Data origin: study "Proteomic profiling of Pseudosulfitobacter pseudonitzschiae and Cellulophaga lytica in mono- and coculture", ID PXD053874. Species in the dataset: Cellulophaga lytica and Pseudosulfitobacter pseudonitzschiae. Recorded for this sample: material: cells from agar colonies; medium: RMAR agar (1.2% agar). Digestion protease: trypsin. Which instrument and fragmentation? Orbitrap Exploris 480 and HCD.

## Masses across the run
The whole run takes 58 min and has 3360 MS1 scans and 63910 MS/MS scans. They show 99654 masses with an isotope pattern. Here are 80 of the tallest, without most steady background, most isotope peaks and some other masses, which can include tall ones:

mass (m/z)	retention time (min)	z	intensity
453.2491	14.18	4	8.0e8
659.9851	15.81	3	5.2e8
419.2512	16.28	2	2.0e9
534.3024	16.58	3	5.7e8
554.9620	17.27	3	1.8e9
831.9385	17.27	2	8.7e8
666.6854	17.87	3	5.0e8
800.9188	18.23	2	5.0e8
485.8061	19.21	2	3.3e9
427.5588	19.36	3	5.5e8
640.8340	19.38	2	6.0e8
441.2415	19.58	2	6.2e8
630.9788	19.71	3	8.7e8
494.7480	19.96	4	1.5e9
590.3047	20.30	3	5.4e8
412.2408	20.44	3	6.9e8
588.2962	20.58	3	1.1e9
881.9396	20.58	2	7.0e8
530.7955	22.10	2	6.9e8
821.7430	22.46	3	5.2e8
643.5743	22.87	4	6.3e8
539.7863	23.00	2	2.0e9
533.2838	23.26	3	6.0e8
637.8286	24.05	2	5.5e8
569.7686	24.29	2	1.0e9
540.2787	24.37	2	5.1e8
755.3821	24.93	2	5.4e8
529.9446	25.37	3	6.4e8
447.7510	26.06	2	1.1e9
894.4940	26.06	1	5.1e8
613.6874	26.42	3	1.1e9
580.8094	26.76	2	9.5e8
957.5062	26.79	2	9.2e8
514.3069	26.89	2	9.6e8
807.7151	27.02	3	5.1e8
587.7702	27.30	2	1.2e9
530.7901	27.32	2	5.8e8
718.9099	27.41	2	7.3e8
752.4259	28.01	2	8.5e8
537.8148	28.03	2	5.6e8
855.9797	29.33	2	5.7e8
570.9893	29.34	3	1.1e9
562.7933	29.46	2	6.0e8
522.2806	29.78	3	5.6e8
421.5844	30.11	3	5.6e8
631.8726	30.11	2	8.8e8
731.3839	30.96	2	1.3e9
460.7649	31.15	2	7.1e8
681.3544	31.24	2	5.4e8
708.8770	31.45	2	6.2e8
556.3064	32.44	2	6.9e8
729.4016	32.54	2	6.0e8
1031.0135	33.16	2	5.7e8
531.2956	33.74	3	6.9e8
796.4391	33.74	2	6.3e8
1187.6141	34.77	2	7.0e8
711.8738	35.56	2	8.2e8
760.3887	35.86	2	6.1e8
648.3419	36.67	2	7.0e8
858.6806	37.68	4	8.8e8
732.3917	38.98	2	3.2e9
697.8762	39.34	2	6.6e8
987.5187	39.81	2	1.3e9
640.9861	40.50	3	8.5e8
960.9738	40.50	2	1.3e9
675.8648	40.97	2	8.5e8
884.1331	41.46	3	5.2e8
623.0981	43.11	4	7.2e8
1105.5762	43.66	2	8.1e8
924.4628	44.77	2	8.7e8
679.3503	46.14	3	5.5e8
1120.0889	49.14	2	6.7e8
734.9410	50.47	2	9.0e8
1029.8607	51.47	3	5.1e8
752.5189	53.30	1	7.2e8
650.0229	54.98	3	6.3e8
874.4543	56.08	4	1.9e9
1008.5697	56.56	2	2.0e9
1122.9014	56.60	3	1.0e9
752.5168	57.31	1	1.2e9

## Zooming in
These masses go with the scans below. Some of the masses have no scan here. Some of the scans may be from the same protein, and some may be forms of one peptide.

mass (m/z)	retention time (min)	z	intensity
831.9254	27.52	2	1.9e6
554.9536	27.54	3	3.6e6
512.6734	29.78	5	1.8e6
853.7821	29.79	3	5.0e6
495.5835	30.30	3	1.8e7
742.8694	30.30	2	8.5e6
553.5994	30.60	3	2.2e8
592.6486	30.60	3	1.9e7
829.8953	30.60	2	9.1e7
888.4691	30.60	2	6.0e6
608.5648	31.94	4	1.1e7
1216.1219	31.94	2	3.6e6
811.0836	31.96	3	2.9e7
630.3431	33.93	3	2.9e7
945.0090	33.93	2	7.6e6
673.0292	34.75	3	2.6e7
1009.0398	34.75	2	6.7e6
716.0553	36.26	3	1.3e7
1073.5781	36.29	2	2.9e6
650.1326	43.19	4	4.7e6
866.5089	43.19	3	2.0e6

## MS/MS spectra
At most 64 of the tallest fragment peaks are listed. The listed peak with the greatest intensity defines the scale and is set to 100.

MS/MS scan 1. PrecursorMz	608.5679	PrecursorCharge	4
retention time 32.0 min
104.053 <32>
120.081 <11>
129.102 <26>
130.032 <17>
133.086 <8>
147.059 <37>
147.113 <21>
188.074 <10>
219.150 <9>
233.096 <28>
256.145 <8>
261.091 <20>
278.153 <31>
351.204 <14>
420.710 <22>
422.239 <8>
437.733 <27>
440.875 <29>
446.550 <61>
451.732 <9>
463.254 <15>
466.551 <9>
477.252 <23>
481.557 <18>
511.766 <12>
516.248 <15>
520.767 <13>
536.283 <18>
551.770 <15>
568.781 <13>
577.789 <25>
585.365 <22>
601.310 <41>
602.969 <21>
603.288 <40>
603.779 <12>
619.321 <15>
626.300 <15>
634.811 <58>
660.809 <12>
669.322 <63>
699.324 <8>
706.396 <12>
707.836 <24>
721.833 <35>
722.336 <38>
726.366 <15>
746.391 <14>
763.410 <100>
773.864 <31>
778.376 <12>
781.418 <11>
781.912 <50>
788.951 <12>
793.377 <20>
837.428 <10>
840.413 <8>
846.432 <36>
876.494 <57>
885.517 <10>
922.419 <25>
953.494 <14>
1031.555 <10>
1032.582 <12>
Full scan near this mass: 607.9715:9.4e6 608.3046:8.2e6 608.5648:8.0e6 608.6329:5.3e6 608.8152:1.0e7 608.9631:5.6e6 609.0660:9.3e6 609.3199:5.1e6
Peptide matches: {"FRGHLDNISNNC[+71.0371]LIGAVNAFGK": "90%"}
Labelled peaks:
147.113: y1 +K
351.204: y3 +FG
422.239: y4 +A
536.283: y5 +N
706.396: y7 +AV
763.410: y8 +G
876.494: y9 +I
726.366: b6
840.413: b7 +N
420.710: b7²⁺
953.494: b8 +I
477.252: b8²⁺
520.767: b9²⁺ +S
577.789: b10²⁺ +N
634.811: b11²⁺ +N
721.833: b12²⁺ +C[+71.0371]
481.557: b12³⁺
778.376: b13²⁺ +L
129.102: y1-H2O
511.766: b9-H2O²⁺
568.781: b10-H2O²⁺
626.300: b11-NH3²⁺
120.081: Imm-F
722.336: b12²⁺ 13C

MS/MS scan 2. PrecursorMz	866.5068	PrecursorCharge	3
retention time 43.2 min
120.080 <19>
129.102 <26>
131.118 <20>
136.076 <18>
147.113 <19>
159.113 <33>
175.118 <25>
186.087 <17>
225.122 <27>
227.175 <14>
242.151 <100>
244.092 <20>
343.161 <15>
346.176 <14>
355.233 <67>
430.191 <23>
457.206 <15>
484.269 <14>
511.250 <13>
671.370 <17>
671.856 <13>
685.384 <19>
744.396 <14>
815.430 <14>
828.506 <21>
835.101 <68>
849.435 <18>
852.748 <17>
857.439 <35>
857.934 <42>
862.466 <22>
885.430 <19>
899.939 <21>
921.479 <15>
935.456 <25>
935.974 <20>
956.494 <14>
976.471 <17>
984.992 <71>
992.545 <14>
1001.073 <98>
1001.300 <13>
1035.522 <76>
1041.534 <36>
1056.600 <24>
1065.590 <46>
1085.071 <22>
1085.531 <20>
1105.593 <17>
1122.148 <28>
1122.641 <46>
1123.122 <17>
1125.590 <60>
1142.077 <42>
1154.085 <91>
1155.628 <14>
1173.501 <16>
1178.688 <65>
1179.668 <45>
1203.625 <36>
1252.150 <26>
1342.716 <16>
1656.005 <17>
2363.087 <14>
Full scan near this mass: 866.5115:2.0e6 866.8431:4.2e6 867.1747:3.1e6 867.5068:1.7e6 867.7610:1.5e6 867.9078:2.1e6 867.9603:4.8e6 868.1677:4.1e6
Peptide matches: {"LQLLEPFTPIKDESLMGAKLLIK": "90%"}
Labelled peaks:
147.113: y1 +K
1656.005: y15
828.506: y15²⁺
1001.073: y18²⁺ +PFT
1065.590: y19²⁺ +E
1122.148: y20²⁺ +L
1178.688: y21²⁺ +L
242.151: b2 +LQ
355.233: b3 +L
992.545: b18²⁺
129.102: y1-H2O
1056.600: y19-H2O²⁺
225.122: b2-NH3
346.176: internal PFT
120.080: Imm-F
1122.641: y20²⁺ 13C

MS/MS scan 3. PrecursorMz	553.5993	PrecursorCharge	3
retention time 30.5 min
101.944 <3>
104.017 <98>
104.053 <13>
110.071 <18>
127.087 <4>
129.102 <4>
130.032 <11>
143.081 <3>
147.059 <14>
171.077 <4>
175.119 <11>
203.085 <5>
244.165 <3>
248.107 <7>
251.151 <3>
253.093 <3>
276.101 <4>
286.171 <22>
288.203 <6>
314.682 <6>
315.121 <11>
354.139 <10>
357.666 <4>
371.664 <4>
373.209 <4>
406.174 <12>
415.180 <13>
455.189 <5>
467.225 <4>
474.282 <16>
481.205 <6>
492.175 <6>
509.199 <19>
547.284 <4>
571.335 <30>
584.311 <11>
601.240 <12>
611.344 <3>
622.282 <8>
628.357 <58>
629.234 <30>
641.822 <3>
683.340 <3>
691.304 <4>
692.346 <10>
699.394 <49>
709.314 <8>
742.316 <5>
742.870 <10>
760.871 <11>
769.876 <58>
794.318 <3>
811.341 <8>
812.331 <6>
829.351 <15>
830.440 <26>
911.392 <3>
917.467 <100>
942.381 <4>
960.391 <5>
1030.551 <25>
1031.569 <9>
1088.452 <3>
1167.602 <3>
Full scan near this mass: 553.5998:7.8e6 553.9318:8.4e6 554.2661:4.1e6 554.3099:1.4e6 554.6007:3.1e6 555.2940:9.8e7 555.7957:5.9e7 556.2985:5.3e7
Peptide matches: {"C[+71.0371]TTDHISMAGPWLR": "90%"}
Labelled peaks:
175.119: y1 +R
288.203: y2 +L
474.282: y3 +W
571.335: y4 +P
286.171: y4²⁺
628.357: y5 +G
314.682: y5²⁺
699.394: y6 +A
830.440: y7 +M
917.467: y8 +S
1030.551: y9 +I
1167.602: y10 +H
584.311: y10²⁺
641.822: y11²⁺ +D
692.346: y12²⁺ +T
742.870: y13²⁺ +T
276.101: b2 +C[+71.0371]T
492.175: b4 +TD
629.234: b5 +H
315.121: b5²⁺
742.316: b6 +I
371.664: b6²⁺
829.351: b7 +S
415.180: b7²⁺
960.391: b8 +M
1088.452: b10 +AG
683.340: y12-H2O²⁺
811.341: b7-H2O
406.174: b7-H2O²⁺
942.381: b8-H2O
147.059: a1
248.107: a2
601.240: a5
203.085: internal MA
251.151: internal HI
253.093: internal DH
354.139: internal TDH
455.189: internal TTDH
467.225: internal TDHI
104.053: Imm-M
110.071: Imm-H

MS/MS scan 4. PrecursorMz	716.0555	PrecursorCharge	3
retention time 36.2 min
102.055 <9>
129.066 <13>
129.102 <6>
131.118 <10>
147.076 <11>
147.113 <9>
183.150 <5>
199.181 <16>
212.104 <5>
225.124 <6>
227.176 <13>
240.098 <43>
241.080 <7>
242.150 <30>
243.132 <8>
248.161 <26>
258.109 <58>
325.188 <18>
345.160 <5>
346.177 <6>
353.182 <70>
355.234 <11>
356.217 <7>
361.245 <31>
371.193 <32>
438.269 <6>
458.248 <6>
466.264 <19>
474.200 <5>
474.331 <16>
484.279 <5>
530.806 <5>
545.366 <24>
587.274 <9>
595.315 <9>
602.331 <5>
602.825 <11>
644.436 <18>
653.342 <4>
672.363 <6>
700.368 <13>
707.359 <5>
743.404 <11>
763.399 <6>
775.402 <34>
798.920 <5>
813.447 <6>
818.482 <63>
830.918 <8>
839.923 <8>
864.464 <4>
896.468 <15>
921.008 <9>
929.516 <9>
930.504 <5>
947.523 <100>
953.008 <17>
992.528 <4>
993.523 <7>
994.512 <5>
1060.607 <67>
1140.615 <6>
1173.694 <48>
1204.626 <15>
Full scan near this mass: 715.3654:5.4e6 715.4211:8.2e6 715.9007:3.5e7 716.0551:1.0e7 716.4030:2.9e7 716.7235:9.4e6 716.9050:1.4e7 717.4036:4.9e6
Compared with scan 2, the neutral mass is about 451.35 Da lighter. Recurring here: that scan's b2, b3 and y1. Shifted by that mass, divided by the ion's charge: that scan's y15 to 1204.626 (y11 here), y18²⁺ to 775.402 (y14²⁺ here), y19²⁺ to 839.923 (y15²⁺ here), y20²⁺ to 896.468 (y16²⁺ here), y21²⁺ to 953.008 (y17²⁺ here).
Peptide matches: {"LQLLEPFTPIKDESLM(ox)GAK": "90%"}
Labelled peaks:
147.113: y1 +K
1204.626: y11
653.342: y12²⁺ +T
775.402: y14²⁺ +PF
839.923: y15²⁺ +E
896.468: y16²⁺ +L
953.008: y17²⁺ +L
242.150: b2 +LQ
355.234: b3 +L
129.102: y1-H2O
743.404: y14-CH4SO²⁺
830.918: y15-H2O²⁺
864.464: y16-CH4SO²⁺
921.008: y17-CH4SO²⁺
225.124: b2-NH3
102.055: Imm-E

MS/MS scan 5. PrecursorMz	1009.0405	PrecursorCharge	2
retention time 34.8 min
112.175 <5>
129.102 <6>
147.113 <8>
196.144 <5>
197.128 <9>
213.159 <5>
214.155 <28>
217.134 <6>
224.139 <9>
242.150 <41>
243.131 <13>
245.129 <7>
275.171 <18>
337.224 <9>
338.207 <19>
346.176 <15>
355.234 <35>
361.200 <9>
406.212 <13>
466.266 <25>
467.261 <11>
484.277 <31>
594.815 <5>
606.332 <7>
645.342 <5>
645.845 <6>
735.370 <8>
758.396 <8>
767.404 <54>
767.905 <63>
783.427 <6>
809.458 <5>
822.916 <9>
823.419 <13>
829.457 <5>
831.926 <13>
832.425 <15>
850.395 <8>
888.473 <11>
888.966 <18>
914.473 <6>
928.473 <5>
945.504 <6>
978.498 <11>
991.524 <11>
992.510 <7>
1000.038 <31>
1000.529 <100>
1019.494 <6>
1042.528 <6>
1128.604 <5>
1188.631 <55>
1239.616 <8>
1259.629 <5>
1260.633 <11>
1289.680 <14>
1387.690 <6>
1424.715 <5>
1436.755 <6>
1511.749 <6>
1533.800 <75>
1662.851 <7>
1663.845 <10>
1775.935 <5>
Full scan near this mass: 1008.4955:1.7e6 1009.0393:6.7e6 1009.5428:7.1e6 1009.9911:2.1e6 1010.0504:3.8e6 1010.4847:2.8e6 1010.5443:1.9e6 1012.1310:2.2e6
Compared with scan 2, this peptide measures about 580.43 Da lighter. Shared peaks include scan 2's y1. Moved by the same mass, divided by the ion's charge: scan 2's y20²⁺ to 831.926 (y15²⁺ here), y21²⁺ to 888.473 (y16²⁺ here).
Peptide matches: {"QLLEPFTPIKDESLMGAK": "99%"}
Labelled peaks:
147.113: y1 +K
275.171: y3 +GA
406.212: y4 +M
606.332: y6 +SL
735.370: y7 +E
850.395: y8 +D
978.498: y9 +K
1188.631: y11 +PI
594.815: y11²⁺
1289.680: y12 +T
645.342: y12²⁺
1436.755: y13 +F
1533.800: y14 +P
767.404: y14²⁺
1662.851: y15 +E
831.926: y15²⁺
1775.935: y16 +L
888.473: y16²⁺
242.150: b2 +QL
355.234: b3 +L
484.277: b4 +E
829.457: b7 +PFT
129.102: y1-H2O
758.396: y14-H2O²⁺
822.916: y15-H2O²⁺
823.419: y15-NH3²⁺
224.139: b2-H2O
337.224: b3-H2O
338.207: b3-NH3
466.266: b4-H2O
214.155: a2
1000.038: precursor-H2O²⁺
1000.529: precursor-NH3²⁺
217.134: internal PF-CO
245.129: internal PF
346.176: internal PFT
645.845: y12²⁺ 13C
767.905: y14²⁺ 13C
832.425: y15²⁺ 13C
1663.845: y15 13C

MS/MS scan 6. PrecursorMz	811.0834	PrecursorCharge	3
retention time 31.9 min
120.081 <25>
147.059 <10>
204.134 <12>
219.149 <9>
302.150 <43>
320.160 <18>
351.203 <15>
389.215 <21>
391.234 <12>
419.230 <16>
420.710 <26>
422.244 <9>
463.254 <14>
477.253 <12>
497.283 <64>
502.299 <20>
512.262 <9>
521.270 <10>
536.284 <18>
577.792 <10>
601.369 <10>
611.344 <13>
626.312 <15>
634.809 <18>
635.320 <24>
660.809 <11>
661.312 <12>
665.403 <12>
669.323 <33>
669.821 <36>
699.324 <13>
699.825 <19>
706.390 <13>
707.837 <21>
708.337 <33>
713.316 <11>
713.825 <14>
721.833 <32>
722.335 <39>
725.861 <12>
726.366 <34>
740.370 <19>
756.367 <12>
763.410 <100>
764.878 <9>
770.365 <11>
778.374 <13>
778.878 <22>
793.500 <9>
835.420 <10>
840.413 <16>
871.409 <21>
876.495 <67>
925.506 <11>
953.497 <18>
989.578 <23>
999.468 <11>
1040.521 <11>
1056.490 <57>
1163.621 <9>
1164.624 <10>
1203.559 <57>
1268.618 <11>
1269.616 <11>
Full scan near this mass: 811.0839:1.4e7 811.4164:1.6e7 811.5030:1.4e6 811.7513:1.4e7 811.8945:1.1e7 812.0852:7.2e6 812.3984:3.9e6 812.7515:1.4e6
Same neutral mass as scan 1, in a different charge state and at about the same time. The peaks in common include that scan's b12²⁺, b13²⁺, y3, y4, y5, y7, y8 and y9.
Peptide matches: {"FRGHLDNISNNC[+71.0371]LIGAVNAFGK": "90%"}
Labelled peaks:
204.134: y2 +GK
351.203: y3 +F
422.244: y4 +A
536.284: y5 +N
706.390: y7 +AV
763.410: y8 +G
876.495: y9 +I
989.578: y10 +L
1163.621: y11 +C[+71.0371]
611.344: b5
726.366: b6 +D
840.413: b7 +N
420.710: b7²⁺
953.497: b8 +I
477.253: b8²⁺
1040.521: b9 +S
577.792: b10²⁺ +N
1268.618: b11 +N
634.809: b11²⁺
721.833: b12²⁺ +C[+71.0371]
778.374: b13²⁺ +L
512.262: b9-NH3²⁺
713.316: b12-NH3²⁺
925.506: a8
120.081: Imm-F
722.335: b12²⁺ 13C
778.878: b13²⁺ 13C
1164.624: y11 13C
1269.616: b11 13C
Probable second peptide in the scan: ATFVFGQMNEPPGAR/2 at m/z 811.39, with b3 320.160, b4 419.230, y5 497.283, y7 740.370, y8 871.409, y9 999.468, y10 1056.490, y11 1203.559

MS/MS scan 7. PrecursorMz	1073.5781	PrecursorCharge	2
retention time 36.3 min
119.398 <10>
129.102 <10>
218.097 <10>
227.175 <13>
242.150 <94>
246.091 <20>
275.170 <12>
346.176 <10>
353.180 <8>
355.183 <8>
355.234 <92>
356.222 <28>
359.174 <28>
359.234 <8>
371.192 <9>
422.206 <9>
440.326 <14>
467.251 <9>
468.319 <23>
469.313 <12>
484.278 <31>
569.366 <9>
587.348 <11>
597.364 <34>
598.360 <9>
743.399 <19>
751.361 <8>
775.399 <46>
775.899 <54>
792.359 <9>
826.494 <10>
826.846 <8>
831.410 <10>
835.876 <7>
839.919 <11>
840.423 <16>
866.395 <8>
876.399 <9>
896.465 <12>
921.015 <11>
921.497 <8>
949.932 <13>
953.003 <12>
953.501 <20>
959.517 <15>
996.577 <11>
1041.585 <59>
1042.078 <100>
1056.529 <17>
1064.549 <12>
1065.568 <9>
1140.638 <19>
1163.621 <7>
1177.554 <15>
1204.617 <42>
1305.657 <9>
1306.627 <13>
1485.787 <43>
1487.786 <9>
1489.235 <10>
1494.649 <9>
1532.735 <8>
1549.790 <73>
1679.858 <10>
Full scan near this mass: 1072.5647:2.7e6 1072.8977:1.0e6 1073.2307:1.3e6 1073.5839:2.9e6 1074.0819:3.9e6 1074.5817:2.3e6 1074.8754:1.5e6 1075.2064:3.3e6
Same neutral mass as scan 4, in a different charge state and at about the same time. Shared peaks include that scan's b2, b3, y11, y14²⁺, y15²⁺, y16²⁺ and y17²⁺.
Peptide matches: {"LQLLEPFTPIKDESLM(ox)GAK": "99%"}
Labelled peaks:
275.170: y3 +GAK
422.206: y4 +M(ox)
751.361: y7 +ESL
866.395: y8 +D
1204.617: y11 +PIK
1305.657: y12 +T
1549.790: y14 +PF
775.399: y14²⁺
839.919: y15²⁺ +E
896.465: y16²⁺ +L
953.003: y17²⁺ +L
242.150: b2 +LQ
355.234: b3 +L
468.319: b4 +L
597.364: b5 +E
129.102: y1-H2O
1485.787: y14-CH4SO
743.399: y14-CH4SO²⁺
831.410: y15-NH3²⁺
440.326: a4
569.366: a5
346.176: internal PFT
484.278: internal QLLE
775.899: y14²⁺ 13C
840.423: y15²⁺ 13C
953.501: y17²⁺ 13C

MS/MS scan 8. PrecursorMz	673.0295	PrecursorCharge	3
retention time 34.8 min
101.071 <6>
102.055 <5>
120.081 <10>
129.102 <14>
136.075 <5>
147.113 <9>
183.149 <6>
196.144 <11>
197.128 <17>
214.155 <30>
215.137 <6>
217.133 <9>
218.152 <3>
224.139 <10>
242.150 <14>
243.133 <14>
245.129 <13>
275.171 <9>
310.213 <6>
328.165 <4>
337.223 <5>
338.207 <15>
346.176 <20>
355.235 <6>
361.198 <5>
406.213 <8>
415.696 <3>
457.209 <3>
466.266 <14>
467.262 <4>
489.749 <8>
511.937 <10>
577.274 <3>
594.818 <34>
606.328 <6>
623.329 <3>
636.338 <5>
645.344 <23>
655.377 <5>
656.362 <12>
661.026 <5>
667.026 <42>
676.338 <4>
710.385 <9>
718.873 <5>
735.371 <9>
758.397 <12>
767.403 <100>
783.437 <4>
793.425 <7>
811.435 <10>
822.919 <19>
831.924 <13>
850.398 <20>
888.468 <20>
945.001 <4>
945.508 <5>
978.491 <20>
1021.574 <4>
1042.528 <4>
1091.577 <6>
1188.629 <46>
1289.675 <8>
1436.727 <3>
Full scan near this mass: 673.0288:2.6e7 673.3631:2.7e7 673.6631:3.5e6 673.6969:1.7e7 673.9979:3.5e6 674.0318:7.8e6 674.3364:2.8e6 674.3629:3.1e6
Same neutral mass as scan 5, at another charge and at about the same time. Shared peaks include that scan's y9, y11, y11²⁺, y12, y12²⁺, y14²⁺, y15²⁺ and y16²⁺.
Peptide matches: {"QLLEPFTPIKDESLMGAK": "99%"}
Labelled peaks:
147.113: y1 +K
218.152: y2 +A
275.171: y3 +G
406.213: y4 +M
606.328: y6 +SL
735.371: y7 +E
850.398: y8 +D
978.491: y9 +K
489.749: y9²⁺
1091.577: y10 +I
1188.629: y11 +P
594.818: y11²⁺
1289.675: y12 +T
645.344: y12²⁺
718.873: y13²⁺ +F
767.403: y14²⁺ +P
831.924: y15²⁺ +E
888.468: y16²⁺ +L
945.001: y17²⁺ +L
242.150: b2 +QL
355.235: b3 +L
129.102: y1-H2O
636.338: y12-H2O²⁺
758.397: y14-H2O²⁺
822.919: y15-H2O²⁺
224.139: b2-H2O
337.223: b3-H2O
338.207: b3-NH3
466.266: b4-H2O
710.385: b6-H2O
811.435: b7-H2O
1021.574: b9-H2O
101.071: a1
214.155: a2
667.026: precursor-H2O³⁺
215.137: internal LE-CO
217.133: internal PF-CO
243.133: internal LE
245.129: internal PF
328.165: internal PFT-H2O
346.176: internal PFT
102.055: Imm-E
120.081: Imm-F
945.508: y17²⁺ 13C

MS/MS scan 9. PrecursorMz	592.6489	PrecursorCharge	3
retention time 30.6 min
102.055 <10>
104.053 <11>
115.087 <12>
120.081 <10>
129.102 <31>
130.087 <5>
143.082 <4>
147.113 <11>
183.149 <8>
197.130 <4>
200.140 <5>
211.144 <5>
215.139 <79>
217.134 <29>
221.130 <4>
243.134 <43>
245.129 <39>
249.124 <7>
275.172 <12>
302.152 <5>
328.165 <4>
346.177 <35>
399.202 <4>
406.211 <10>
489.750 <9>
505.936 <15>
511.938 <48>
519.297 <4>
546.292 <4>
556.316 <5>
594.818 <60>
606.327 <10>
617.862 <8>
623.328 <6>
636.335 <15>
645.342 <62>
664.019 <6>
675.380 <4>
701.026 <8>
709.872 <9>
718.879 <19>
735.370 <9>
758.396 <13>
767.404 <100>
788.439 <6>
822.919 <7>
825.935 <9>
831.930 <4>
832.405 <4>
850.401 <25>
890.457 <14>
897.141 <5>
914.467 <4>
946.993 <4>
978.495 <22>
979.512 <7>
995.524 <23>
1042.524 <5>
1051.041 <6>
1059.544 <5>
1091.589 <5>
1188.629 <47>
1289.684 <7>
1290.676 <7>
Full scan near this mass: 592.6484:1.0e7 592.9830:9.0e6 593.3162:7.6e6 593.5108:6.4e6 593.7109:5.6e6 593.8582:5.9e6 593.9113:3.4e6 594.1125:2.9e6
Compared with scan 5, this peptide measures about 241.14 Da lighter. The peaks in common include scan 5's y8, y9, y11, y11²⁺, y12, y12²⁺, y14²⁺ and y15²⁺. Shifted by that mass: scan 5's b4 to 243.134 (b2 here).
Peptide matches: {"LEPFTPIKDESLMGAK": "99%"}
Labelled peaks:
147.113: y1 +K
275.172: y3 +GA
406.211: y4 +M
519.297: y5 +L
606.327: y6 +S
735.370: y7 +E
850.401: y8 +D
978.495: y9 +K
489.750: y9²⁺
1091.589: y10 +I
546.292: y10²⁺
1188.629: y11 +P
594.818: y11²⁺
1289.684: y12 +T
645.342: y12²⁺
718.879: y13²⁺ +F
767.404: y14²⁺ +P
511.938: y14³⁺
831.930: y15²⁺ +E
243.134: b2 +LE
129.102: y1-H2O
130.087: y1-NH3
200.140: y2-H2O
636.335: y12-H2O²⁺
709.872: y13-H2O²⁺
758.396: y14-H2O²⁺
822.919: y15-H2O²⁺
215.139: a2
183.149: internal PI-CO
211.144: internal PI
217.134: internal PF-CO
221.130: internal FT-CO
245.129: internal PF
249.124: internal FT
302.152: internal LMG
328.165: internal PFT-H2O
346.177: internal PFT
556.316: internal PFTPI
102.055: Imm-E
104.053: Imm-M
120.081: Imm-F
1290.676: y12 13C

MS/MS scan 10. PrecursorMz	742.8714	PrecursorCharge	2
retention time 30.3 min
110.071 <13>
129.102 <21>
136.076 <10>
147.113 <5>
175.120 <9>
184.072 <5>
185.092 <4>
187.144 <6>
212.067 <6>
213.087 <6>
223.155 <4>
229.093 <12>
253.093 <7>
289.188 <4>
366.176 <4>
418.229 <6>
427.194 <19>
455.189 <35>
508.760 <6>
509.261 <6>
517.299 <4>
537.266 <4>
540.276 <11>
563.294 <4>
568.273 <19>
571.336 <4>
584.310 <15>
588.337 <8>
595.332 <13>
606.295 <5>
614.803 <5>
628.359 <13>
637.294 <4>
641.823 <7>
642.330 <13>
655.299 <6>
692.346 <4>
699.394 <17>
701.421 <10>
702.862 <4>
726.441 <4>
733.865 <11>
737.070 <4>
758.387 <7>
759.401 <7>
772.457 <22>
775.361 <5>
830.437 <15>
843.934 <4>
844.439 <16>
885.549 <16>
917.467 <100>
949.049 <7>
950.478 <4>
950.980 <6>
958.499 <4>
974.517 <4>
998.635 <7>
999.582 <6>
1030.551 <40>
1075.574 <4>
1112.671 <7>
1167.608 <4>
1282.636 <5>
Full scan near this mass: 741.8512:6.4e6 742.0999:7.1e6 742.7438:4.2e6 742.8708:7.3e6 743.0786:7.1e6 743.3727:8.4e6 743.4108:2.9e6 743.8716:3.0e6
Relative to scan 3, this peptide measures about 174.05 Da lighter. Shared peaks include scan 3's y6, y7, y8, y9, y10, y10²⁺, y11²⁺ and y12²⁺. Shifted by that mass: scan 3's b5 to 455.189 (b4 here), b6 to 568.273 (b5 here), b7 to 655.299 (b6 here).
Peptide matches: {"TTDHISMAGPWLR": "99%"}
Labelled peaks:
175.120: y1 +R
571.336: y4 +PWL
628.359: y5 +G
699.394: y6 +A
830.437: y7 +M
917.467: y8 +S
1030.551: y9 +I
1167.608: y10 +H
584.310: y10²⁺
1282.636: y11 +D
641.823: y11²⁺
692.346: y12²⁺ +T
455.189: b4
568.273: b5 +I
655.299: b6 +S
185.092: b2-H2O
637.294: b6-H2O
427.194: a4
540.276: a5
733.865: precursor-H2O²⁺
253.093: internal DH
366.176: internal DHI
110.071: Imm-H

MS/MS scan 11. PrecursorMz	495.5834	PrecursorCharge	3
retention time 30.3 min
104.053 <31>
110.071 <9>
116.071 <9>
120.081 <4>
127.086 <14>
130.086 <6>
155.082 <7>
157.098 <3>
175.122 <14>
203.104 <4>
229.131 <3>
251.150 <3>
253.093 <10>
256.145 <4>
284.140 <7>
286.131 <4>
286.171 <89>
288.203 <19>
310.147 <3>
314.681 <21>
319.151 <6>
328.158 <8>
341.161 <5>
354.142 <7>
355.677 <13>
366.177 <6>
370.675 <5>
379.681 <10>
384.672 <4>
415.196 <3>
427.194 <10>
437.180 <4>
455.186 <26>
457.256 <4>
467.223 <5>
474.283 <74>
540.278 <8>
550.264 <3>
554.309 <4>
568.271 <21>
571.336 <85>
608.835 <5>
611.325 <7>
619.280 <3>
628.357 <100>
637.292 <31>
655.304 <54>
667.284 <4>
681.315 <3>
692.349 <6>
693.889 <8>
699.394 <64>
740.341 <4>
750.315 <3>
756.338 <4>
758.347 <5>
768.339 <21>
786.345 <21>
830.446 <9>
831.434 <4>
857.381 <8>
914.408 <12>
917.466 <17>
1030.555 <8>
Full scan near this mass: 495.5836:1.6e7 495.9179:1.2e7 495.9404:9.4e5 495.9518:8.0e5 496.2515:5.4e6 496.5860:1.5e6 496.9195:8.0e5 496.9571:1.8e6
The same neutral mass as scan 10, at another charge and at about the same time. Shared peaks include that scan's y1, y4, y5, y6, y7, y8, y9 and y12²⁺.
Peptide matches: {"TTDHISMAGPWLR": "99%"}
Labelled peaks:
175.122: y1 +R
288.203: y2 +L
474.283: y3 +W
571.336: y4 +P
286.171: y4²⁺
628.357: y5 +G
314.681: y5²⁺
699.394: y6 +A
830.446: y7 +M
917.466: y8 +S
1030.555: y9 +I
692.349: y12²⁺ +TDH
203.104: b2 +TT
455.186: b4 +DH
568.271: b5 +I
655.304: b6 +S
328.158: b6²⁺
786.345: b7 +M
857.381: b8 +A
914.408: b9 +G
457.256: y3-NH3
229.131: y3-NH3²⁺
554.309: y4-NH3
611.325: y5-NH3
437.180: b4-H2O
550.264: b5-H2O
637.292: b6-H2O
319.151: b6-H2O²⁺
768.339: b7-H2O
384.672: b7-H2O²⁺
427.194: a4
540.278: a5
758.347: a7
127.086: internal GP-CO
155.082: internal GP
251.150: internal HI
253.093: internal DH
256.145: internal PW-CO
284.140: internal PW
341.161: internal GPW
354.142: internal TDH
366.177: internal DHI
467.223: internal TDHI
104.053: Imm-M
110.071: Imm-H

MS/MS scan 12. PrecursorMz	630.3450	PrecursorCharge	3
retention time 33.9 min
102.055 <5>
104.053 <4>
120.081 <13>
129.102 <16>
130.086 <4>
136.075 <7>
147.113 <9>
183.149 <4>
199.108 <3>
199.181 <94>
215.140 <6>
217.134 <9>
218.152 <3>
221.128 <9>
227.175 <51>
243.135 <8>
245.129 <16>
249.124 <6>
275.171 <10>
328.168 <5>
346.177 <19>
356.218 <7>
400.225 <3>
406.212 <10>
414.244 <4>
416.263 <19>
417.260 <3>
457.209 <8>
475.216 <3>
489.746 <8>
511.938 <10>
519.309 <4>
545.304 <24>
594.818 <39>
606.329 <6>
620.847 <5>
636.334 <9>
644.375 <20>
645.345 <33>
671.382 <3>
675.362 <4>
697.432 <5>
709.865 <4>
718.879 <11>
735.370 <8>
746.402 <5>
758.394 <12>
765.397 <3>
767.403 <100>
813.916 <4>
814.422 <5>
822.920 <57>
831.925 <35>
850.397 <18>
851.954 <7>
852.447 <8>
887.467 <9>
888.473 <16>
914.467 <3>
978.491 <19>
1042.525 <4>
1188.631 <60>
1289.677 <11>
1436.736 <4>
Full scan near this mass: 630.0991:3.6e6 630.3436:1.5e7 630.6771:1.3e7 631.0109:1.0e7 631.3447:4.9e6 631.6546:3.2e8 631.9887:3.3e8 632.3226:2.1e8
Compared with scan 9, the neutral mass is about 113.09 Da heavier. Shared peaks include scan 9's y11, y11²⁺, y12, y12²⁺, y13²⁺, y14²⁺, y14³⁺ and y15²⁺. Moved by the same mass: scan 9's b2 to 356.218 (b3 here).
Peptide matches: {"LLEPFTPIKDESLMGAK": "99%"}
Labelled peaks:
147.113: y1 +K
218.152: y2 +A
275.171: y3 +G
406.212: y4 +M
606.329: y6 +SL
735.370: y7 +E
850.397: y8 +D
978.491: y9 +K
489.746: y9²⁺
1188.631: y11 +PI
594.818: y11²⁺
1289.677: y12 +T
645.345: y12²⁺
1436.736: y13 +F
718.879: y13²⁺
767.403: y14²⁺ +P
511.938: y14³⁺
831.925: y15²⁺ +E
888.473: y16²⁺ +L
227.175: b2 +LL
356.218: b3 +E
129.102: y1-H2O
130.086: y1-NH3
636.334: y12-H2O²⁺
709.865: y13-H2O²⁺
758.394: y14-H2O²⁺
822.920: y15-H2O²⁺
199.181: a2
199.108: internal TP
215.140: internal LE-CO
217.134: internal PF-CO
221.128: internal FT-CO
243.135: internal LE
245.129: internal PF
249.124: internal FT
328.168: internal PFT-H2O
346.177: internal PFT
475.216: internal EPFT
102.055: Imm-E
104.053: Imm-M
120.081: Imm-F

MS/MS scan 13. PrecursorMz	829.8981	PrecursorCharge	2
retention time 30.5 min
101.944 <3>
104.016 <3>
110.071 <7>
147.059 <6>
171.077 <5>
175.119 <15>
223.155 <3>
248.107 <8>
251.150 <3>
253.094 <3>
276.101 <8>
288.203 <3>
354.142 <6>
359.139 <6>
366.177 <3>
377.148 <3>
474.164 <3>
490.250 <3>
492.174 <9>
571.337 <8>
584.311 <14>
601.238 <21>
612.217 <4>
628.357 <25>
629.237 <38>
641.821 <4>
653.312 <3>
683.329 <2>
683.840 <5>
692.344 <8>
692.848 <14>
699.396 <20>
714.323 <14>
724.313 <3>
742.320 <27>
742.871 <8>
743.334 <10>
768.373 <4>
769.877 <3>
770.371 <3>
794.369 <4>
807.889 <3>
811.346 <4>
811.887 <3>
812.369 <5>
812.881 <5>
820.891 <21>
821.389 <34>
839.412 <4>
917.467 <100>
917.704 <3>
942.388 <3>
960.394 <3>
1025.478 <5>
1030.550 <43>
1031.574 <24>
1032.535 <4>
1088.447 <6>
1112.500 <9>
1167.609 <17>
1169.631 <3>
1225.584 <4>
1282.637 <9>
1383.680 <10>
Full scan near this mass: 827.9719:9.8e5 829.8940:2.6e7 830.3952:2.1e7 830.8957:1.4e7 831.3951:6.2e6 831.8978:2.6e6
The same neutral mass as scan 3, at another charge and at about the same time. The peaks in common include that scan's y6, y8, y9, y10, y10²⁺, y11²⁺, y12²⁺ and y13²⁺.
Peptide matches: {"C[+71.0371]TTDHISMAGPWLR": "90%"}
Labelled peaks:
175.119: y1 +R
288.203: y2 +L
571.337: y4 +PW
628.357: y5 +G
699.396: y6 +A
917.467: y8 +SM
1030.550: y9 +I
1167.609: y10 +H
584.311: y10²⁺
1282.637: y11 +D
641.821: y11²⁺
1383.680: y12 +T
692.344: y12²⁺
742.871: y13²⁺ +T
276.101: b2 +C[+71.0371]T
377.148: b3 +T
492.174: b4 +D
629.237: b5 +H
742.320: b6 +I
960.394: b8 +SM
1088.447: b10 +AG
683.840: y12-NH3²⁺
359.139: b3-H2O
474.164: b4-H2O
724.313: b6-H2O
811.346: b7-H2O
942.388: b8-H2O
147.059: a1
248.107: a2
601.238: a5
714.323: a6
820.891: precursor-H2O²⁺
223.155: internal HI-CO
251.150: internal HI
253.094: internal DH
354.142: internal TDH
366.177: internal DHI
110.071: Imm-H
821.389: precursor-H2O²⁺ 13C
Probable second peptide in the scan: LTGYLSGESVYPSMR/2 at m/z 830.41, with y5 653.312, y7 839.412, y9 1025.478, y10 1112.500, y11 1225.584

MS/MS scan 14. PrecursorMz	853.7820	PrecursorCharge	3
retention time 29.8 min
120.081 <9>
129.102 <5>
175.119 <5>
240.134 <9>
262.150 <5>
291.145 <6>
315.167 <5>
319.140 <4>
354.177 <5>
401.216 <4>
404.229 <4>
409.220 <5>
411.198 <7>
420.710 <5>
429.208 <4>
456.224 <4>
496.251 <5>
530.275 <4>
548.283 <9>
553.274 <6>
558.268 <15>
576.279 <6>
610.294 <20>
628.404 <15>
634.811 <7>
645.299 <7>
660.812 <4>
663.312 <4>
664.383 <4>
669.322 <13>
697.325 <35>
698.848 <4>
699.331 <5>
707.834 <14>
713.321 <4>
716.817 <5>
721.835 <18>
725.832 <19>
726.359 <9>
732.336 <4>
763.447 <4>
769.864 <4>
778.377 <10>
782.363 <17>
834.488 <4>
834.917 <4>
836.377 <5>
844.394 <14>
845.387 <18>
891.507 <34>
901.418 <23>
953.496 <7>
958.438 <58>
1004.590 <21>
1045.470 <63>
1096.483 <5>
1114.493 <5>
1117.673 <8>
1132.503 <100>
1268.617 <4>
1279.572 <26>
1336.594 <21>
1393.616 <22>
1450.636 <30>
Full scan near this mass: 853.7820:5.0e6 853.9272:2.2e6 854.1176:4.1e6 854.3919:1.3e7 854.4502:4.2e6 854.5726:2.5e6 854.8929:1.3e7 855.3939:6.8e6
Compared with scan 1, the neutral mass is about 128.08 Da heavier. Shared peaks include that scan's b7²⁺, b8, b11²⁺, b12²⁺ and b13²⁺. Moved by the same mass: that scan's y7 to 834.488 (y8 here), y8 to 891.507 (y9 here), y9 to 1004.590 (y10 here).
Peptide matches: {"FRGHLDNISNNC[+71.0371]LIGAVNAFGKK": "90%"}
Labelled peaks:
664.383: y6
763.447: y7 +V
834.488: y8 +A
891.507: y9 +G
1004.590: y10 +I
1117.673: y11 +L
420.710: b7²⁺
953.496: b8 +I
1268.617: b11 +SNN
634.811: b11²⁺
721.835: b12²⁺ +C[+71.0371]
778.377: b13²⁺ +L
834.917: b14²⁺ +I
129.102: y1-H2O
713.321: b12-NH3²⁺
769.864: b13-NH3²⁺
120.081: Imm-F
Probable second peptide in the scan: GSLGGGFSSGGFSGGSFSR/2 at m/z 854.39, with y1 175.119, y2 262.150, b4 315.167, y3 409.220, b6 429.208, y4 496.251, y5 553.274, b7 576.279, y6 610.294, b8 663.312, y7 697.325, y8 844.394, y9 901.418, y10 958.438, y11 1045.470, y12 1132.503, y13 1279.572, y14 1336.594, y15 1393.616, y16 1450.636

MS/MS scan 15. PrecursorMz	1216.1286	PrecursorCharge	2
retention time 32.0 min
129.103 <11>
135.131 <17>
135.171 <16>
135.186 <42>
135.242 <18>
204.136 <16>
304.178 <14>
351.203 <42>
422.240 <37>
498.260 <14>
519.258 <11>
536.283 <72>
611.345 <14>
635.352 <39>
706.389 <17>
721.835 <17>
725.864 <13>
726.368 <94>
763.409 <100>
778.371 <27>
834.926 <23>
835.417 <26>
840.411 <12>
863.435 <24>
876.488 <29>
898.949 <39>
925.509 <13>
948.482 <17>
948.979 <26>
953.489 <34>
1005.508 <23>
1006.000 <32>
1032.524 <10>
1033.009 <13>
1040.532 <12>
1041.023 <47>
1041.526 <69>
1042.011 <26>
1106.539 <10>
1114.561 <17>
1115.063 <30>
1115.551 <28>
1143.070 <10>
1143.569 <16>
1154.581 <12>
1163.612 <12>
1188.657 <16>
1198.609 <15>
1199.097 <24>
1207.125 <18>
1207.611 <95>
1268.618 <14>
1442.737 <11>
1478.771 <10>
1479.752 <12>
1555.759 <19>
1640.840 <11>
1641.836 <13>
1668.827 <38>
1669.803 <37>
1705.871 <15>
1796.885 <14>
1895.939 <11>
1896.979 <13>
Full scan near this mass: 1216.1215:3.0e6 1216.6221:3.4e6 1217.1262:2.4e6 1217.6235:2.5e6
Same neutral mass as scan 1, in a different charge state and at about the same time. Recurring here: scan 1's b12²⁺, b13²⁺, y3, y4, y5, y7, y8 and y9.
Peptide matches: {"FRGHLDNISNNC[+71.0371]LIGAVNAFGK": "90%"}
Labelled peaks:
204.136: y2 +GK
351.203: y3 +F
422.240: y4 +A
536.283: y5 +N
635.352: y6 +V
706.389: y7 +A
763.409: y8 +G
876.488: y9 +I
1163.612: y11 +C[+71.0371]L
1705.871: y16
304.178: b2 +FR
498.260: b4 +GH
611.345: b5 +L
726.368: b6 +D
840.411: b7 +N
953.489: b8 +I
1040.532: b9 +S
1154.581: b10 +N
1268.618: b11 +N
721.835: b12²⁺ +C[+71.0371]
1555.759: b13 +L
778.371: b13²⁺
1668.827: b14 +I
834.926: b14²⁺
863.435: b15²⁺ +G
1796.885: b16 +A
898.949: b16²⁺
1895.939: b17 +V
948.482: b17²⁺
1005.508: b18²⁺ +N
1041.023: b19²⁺ +A
1114.561: b20²⁺ +F
1143.070: b21²⁺ +G
129.103: y1-H2O
519.258: y5-NH3
1032.524: b19-NH3²⁺
1640.840: a14
1207.125: precursor-H2O²⁺
1207.611: precursor-NH3²⁺
948.979: b17²⁺ 13C
1041.526: b19²⁺ 13C
1115.063: b20²⁺ 13C
1143.569: b21²⁺ 13C
1641.836: a14 13C

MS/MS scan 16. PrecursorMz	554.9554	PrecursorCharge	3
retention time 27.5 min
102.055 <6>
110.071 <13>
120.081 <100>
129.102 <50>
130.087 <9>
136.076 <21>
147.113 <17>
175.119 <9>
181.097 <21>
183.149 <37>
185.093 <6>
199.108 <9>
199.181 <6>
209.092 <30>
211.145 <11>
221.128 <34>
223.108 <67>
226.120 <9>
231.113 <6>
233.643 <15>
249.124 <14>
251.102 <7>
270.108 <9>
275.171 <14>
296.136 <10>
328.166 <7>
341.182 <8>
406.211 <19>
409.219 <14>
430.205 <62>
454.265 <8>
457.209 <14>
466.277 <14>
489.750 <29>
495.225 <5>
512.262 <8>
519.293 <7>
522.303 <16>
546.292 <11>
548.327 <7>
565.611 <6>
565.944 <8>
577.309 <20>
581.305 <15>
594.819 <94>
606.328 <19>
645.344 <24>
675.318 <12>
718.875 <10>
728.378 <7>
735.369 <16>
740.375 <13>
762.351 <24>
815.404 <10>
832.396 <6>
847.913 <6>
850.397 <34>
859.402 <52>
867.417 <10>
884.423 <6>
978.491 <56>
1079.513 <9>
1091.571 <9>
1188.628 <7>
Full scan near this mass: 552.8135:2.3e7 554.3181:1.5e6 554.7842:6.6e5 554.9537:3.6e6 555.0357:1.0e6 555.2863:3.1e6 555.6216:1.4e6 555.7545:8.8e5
Against scan 9, this peptide measures about 113.08 Da lighter. The peaks in common include that scan's y9, y9²⁺, y10, y10²⁺, y11, y11²⁺, y12²⁺ and y13²⁺.
Peptide matches: {"EPFTPIKDESLMGAK": "99%"}
Labelled peaks:
147.113: y1 +K
275.171: y3 +GA
406.211: y4 +M
519.293: y5 +L
606.328: y6 +S
735.369: y7 +E
850.397: y8 +D
978.491: y9 +K
489.750: y9²⁺
1091.571: y10 +I
546.292: y10²⁺
1188.628: y11 +P
594.819: y11²⁺
645.344: y12²⁺ +T
718.875: y13²⁺ +F
129.102: y1-H2O
130.087: y1-NH3
209.092: b2-H2O
457.209: b4-H2O
102.055: a1
199.108: a2
183.149: internal PI-CO
211.145: internal PI
221.128: internal FT-CO
231.113: internal FT-H2O
249.124: internal FT
454.265: internal PIKD
120.081: Imm-F

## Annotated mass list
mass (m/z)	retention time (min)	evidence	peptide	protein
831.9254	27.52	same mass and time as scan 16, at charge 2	EPFTPIKDESLMGAK	Aconitate hydratase A (F0R9H9)
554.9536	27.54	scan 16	EPFTPIKDESLMGAK	Aconitate hydratase A (F0R9H9)
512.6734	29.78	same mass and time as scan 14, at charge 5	FRGHLDNISNNC[+71.0371]LIGAVNAFGKK	Aconitate hydratase A (F0R9H9)
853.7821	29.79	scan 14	FRGHLDNISNNC[+71.0371]LIGAVNAFGKK	Aconitate hydratase A (F0R9H9)
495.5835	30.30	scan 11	TTDHISMAGPWLR	Aconitate hydratase A (F0R9H9)
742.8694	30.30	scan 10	TTDHISMAGPWLR	Aconitate hydratase A (F0R9H9)
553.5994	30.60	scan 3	C[+71.0371]TTDHISMAGPWLR	Aconitate hydratase A (F0R9H9)
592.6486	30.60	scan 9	LEPFTPIKDESLMGAK	Aconitate hydratase A (F0R9H9)
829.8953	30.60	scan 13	C[+71.0371]TTDHISMAGPWLR	Aconitate hydratase A (F0R9H9)
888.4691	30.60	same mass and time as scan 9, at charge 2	LEPFTPIKDESLMGAK	Aconitate hydratase A (F0R9H9)
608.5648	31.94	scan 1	FRGHLDNISNNC[+71.0371]LIGAVNAFGK	Aconitate hydratase A (F0R9H9)
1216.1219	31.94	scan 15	FRGHLDNISNNC[+71.0371]LIGAVNAFGK	Aconitate hydratase A (F0R9H9)
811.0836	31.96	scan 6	FRGHLDNISNNC[+71.0371]LIGAVNAFGK	Aconitate hydratase A (F0R9H9)
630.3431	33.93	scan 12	LLEPFTPIKDESLMGAK	Aconitate hydratase A (F0R9H9)
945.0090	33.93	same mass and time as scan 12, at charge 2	LLEPFTPIKDESLMGAK	Aconitate hydratase A (F0R9H9)
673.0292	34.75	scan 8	QLLEPFTPIKDESLMGAK	Aconitate hydratase A (F0R9H9)
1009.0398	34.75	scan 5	QLLEPFTPIKDESLMGAK	Aconitate hydratase A (F0R9H9)
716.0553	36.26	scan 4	LQLLEPFTPIKDESLM(ox)GAK	Aconitate hydratase A (F0R9H9)
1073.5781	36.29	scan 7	LQLLEPFTPIKDESLM(ox)GAK	Aconitate hydratase A (F0R9H9)
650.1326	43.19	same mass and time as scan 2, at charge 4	LQLLEPFTPIKDESLMGAKLLIK	Aconitate hydratase A (F0R9H9)
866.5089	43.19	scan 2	LQLLEPFTPIKDESLMGAKLLIK	Aconitate hydratase A (F0R9H9)

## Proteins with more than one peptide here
- Scans 1, 2, 3, 4, 5, 6, 7, 8, 9, 10, 11, 12, 13, 14, 15 and 16: 10 peptides of Aconitate hydratase A (Celly_0466, F0R9H9). These scans cover residues 539-561 and 566-602 of its 755 residues.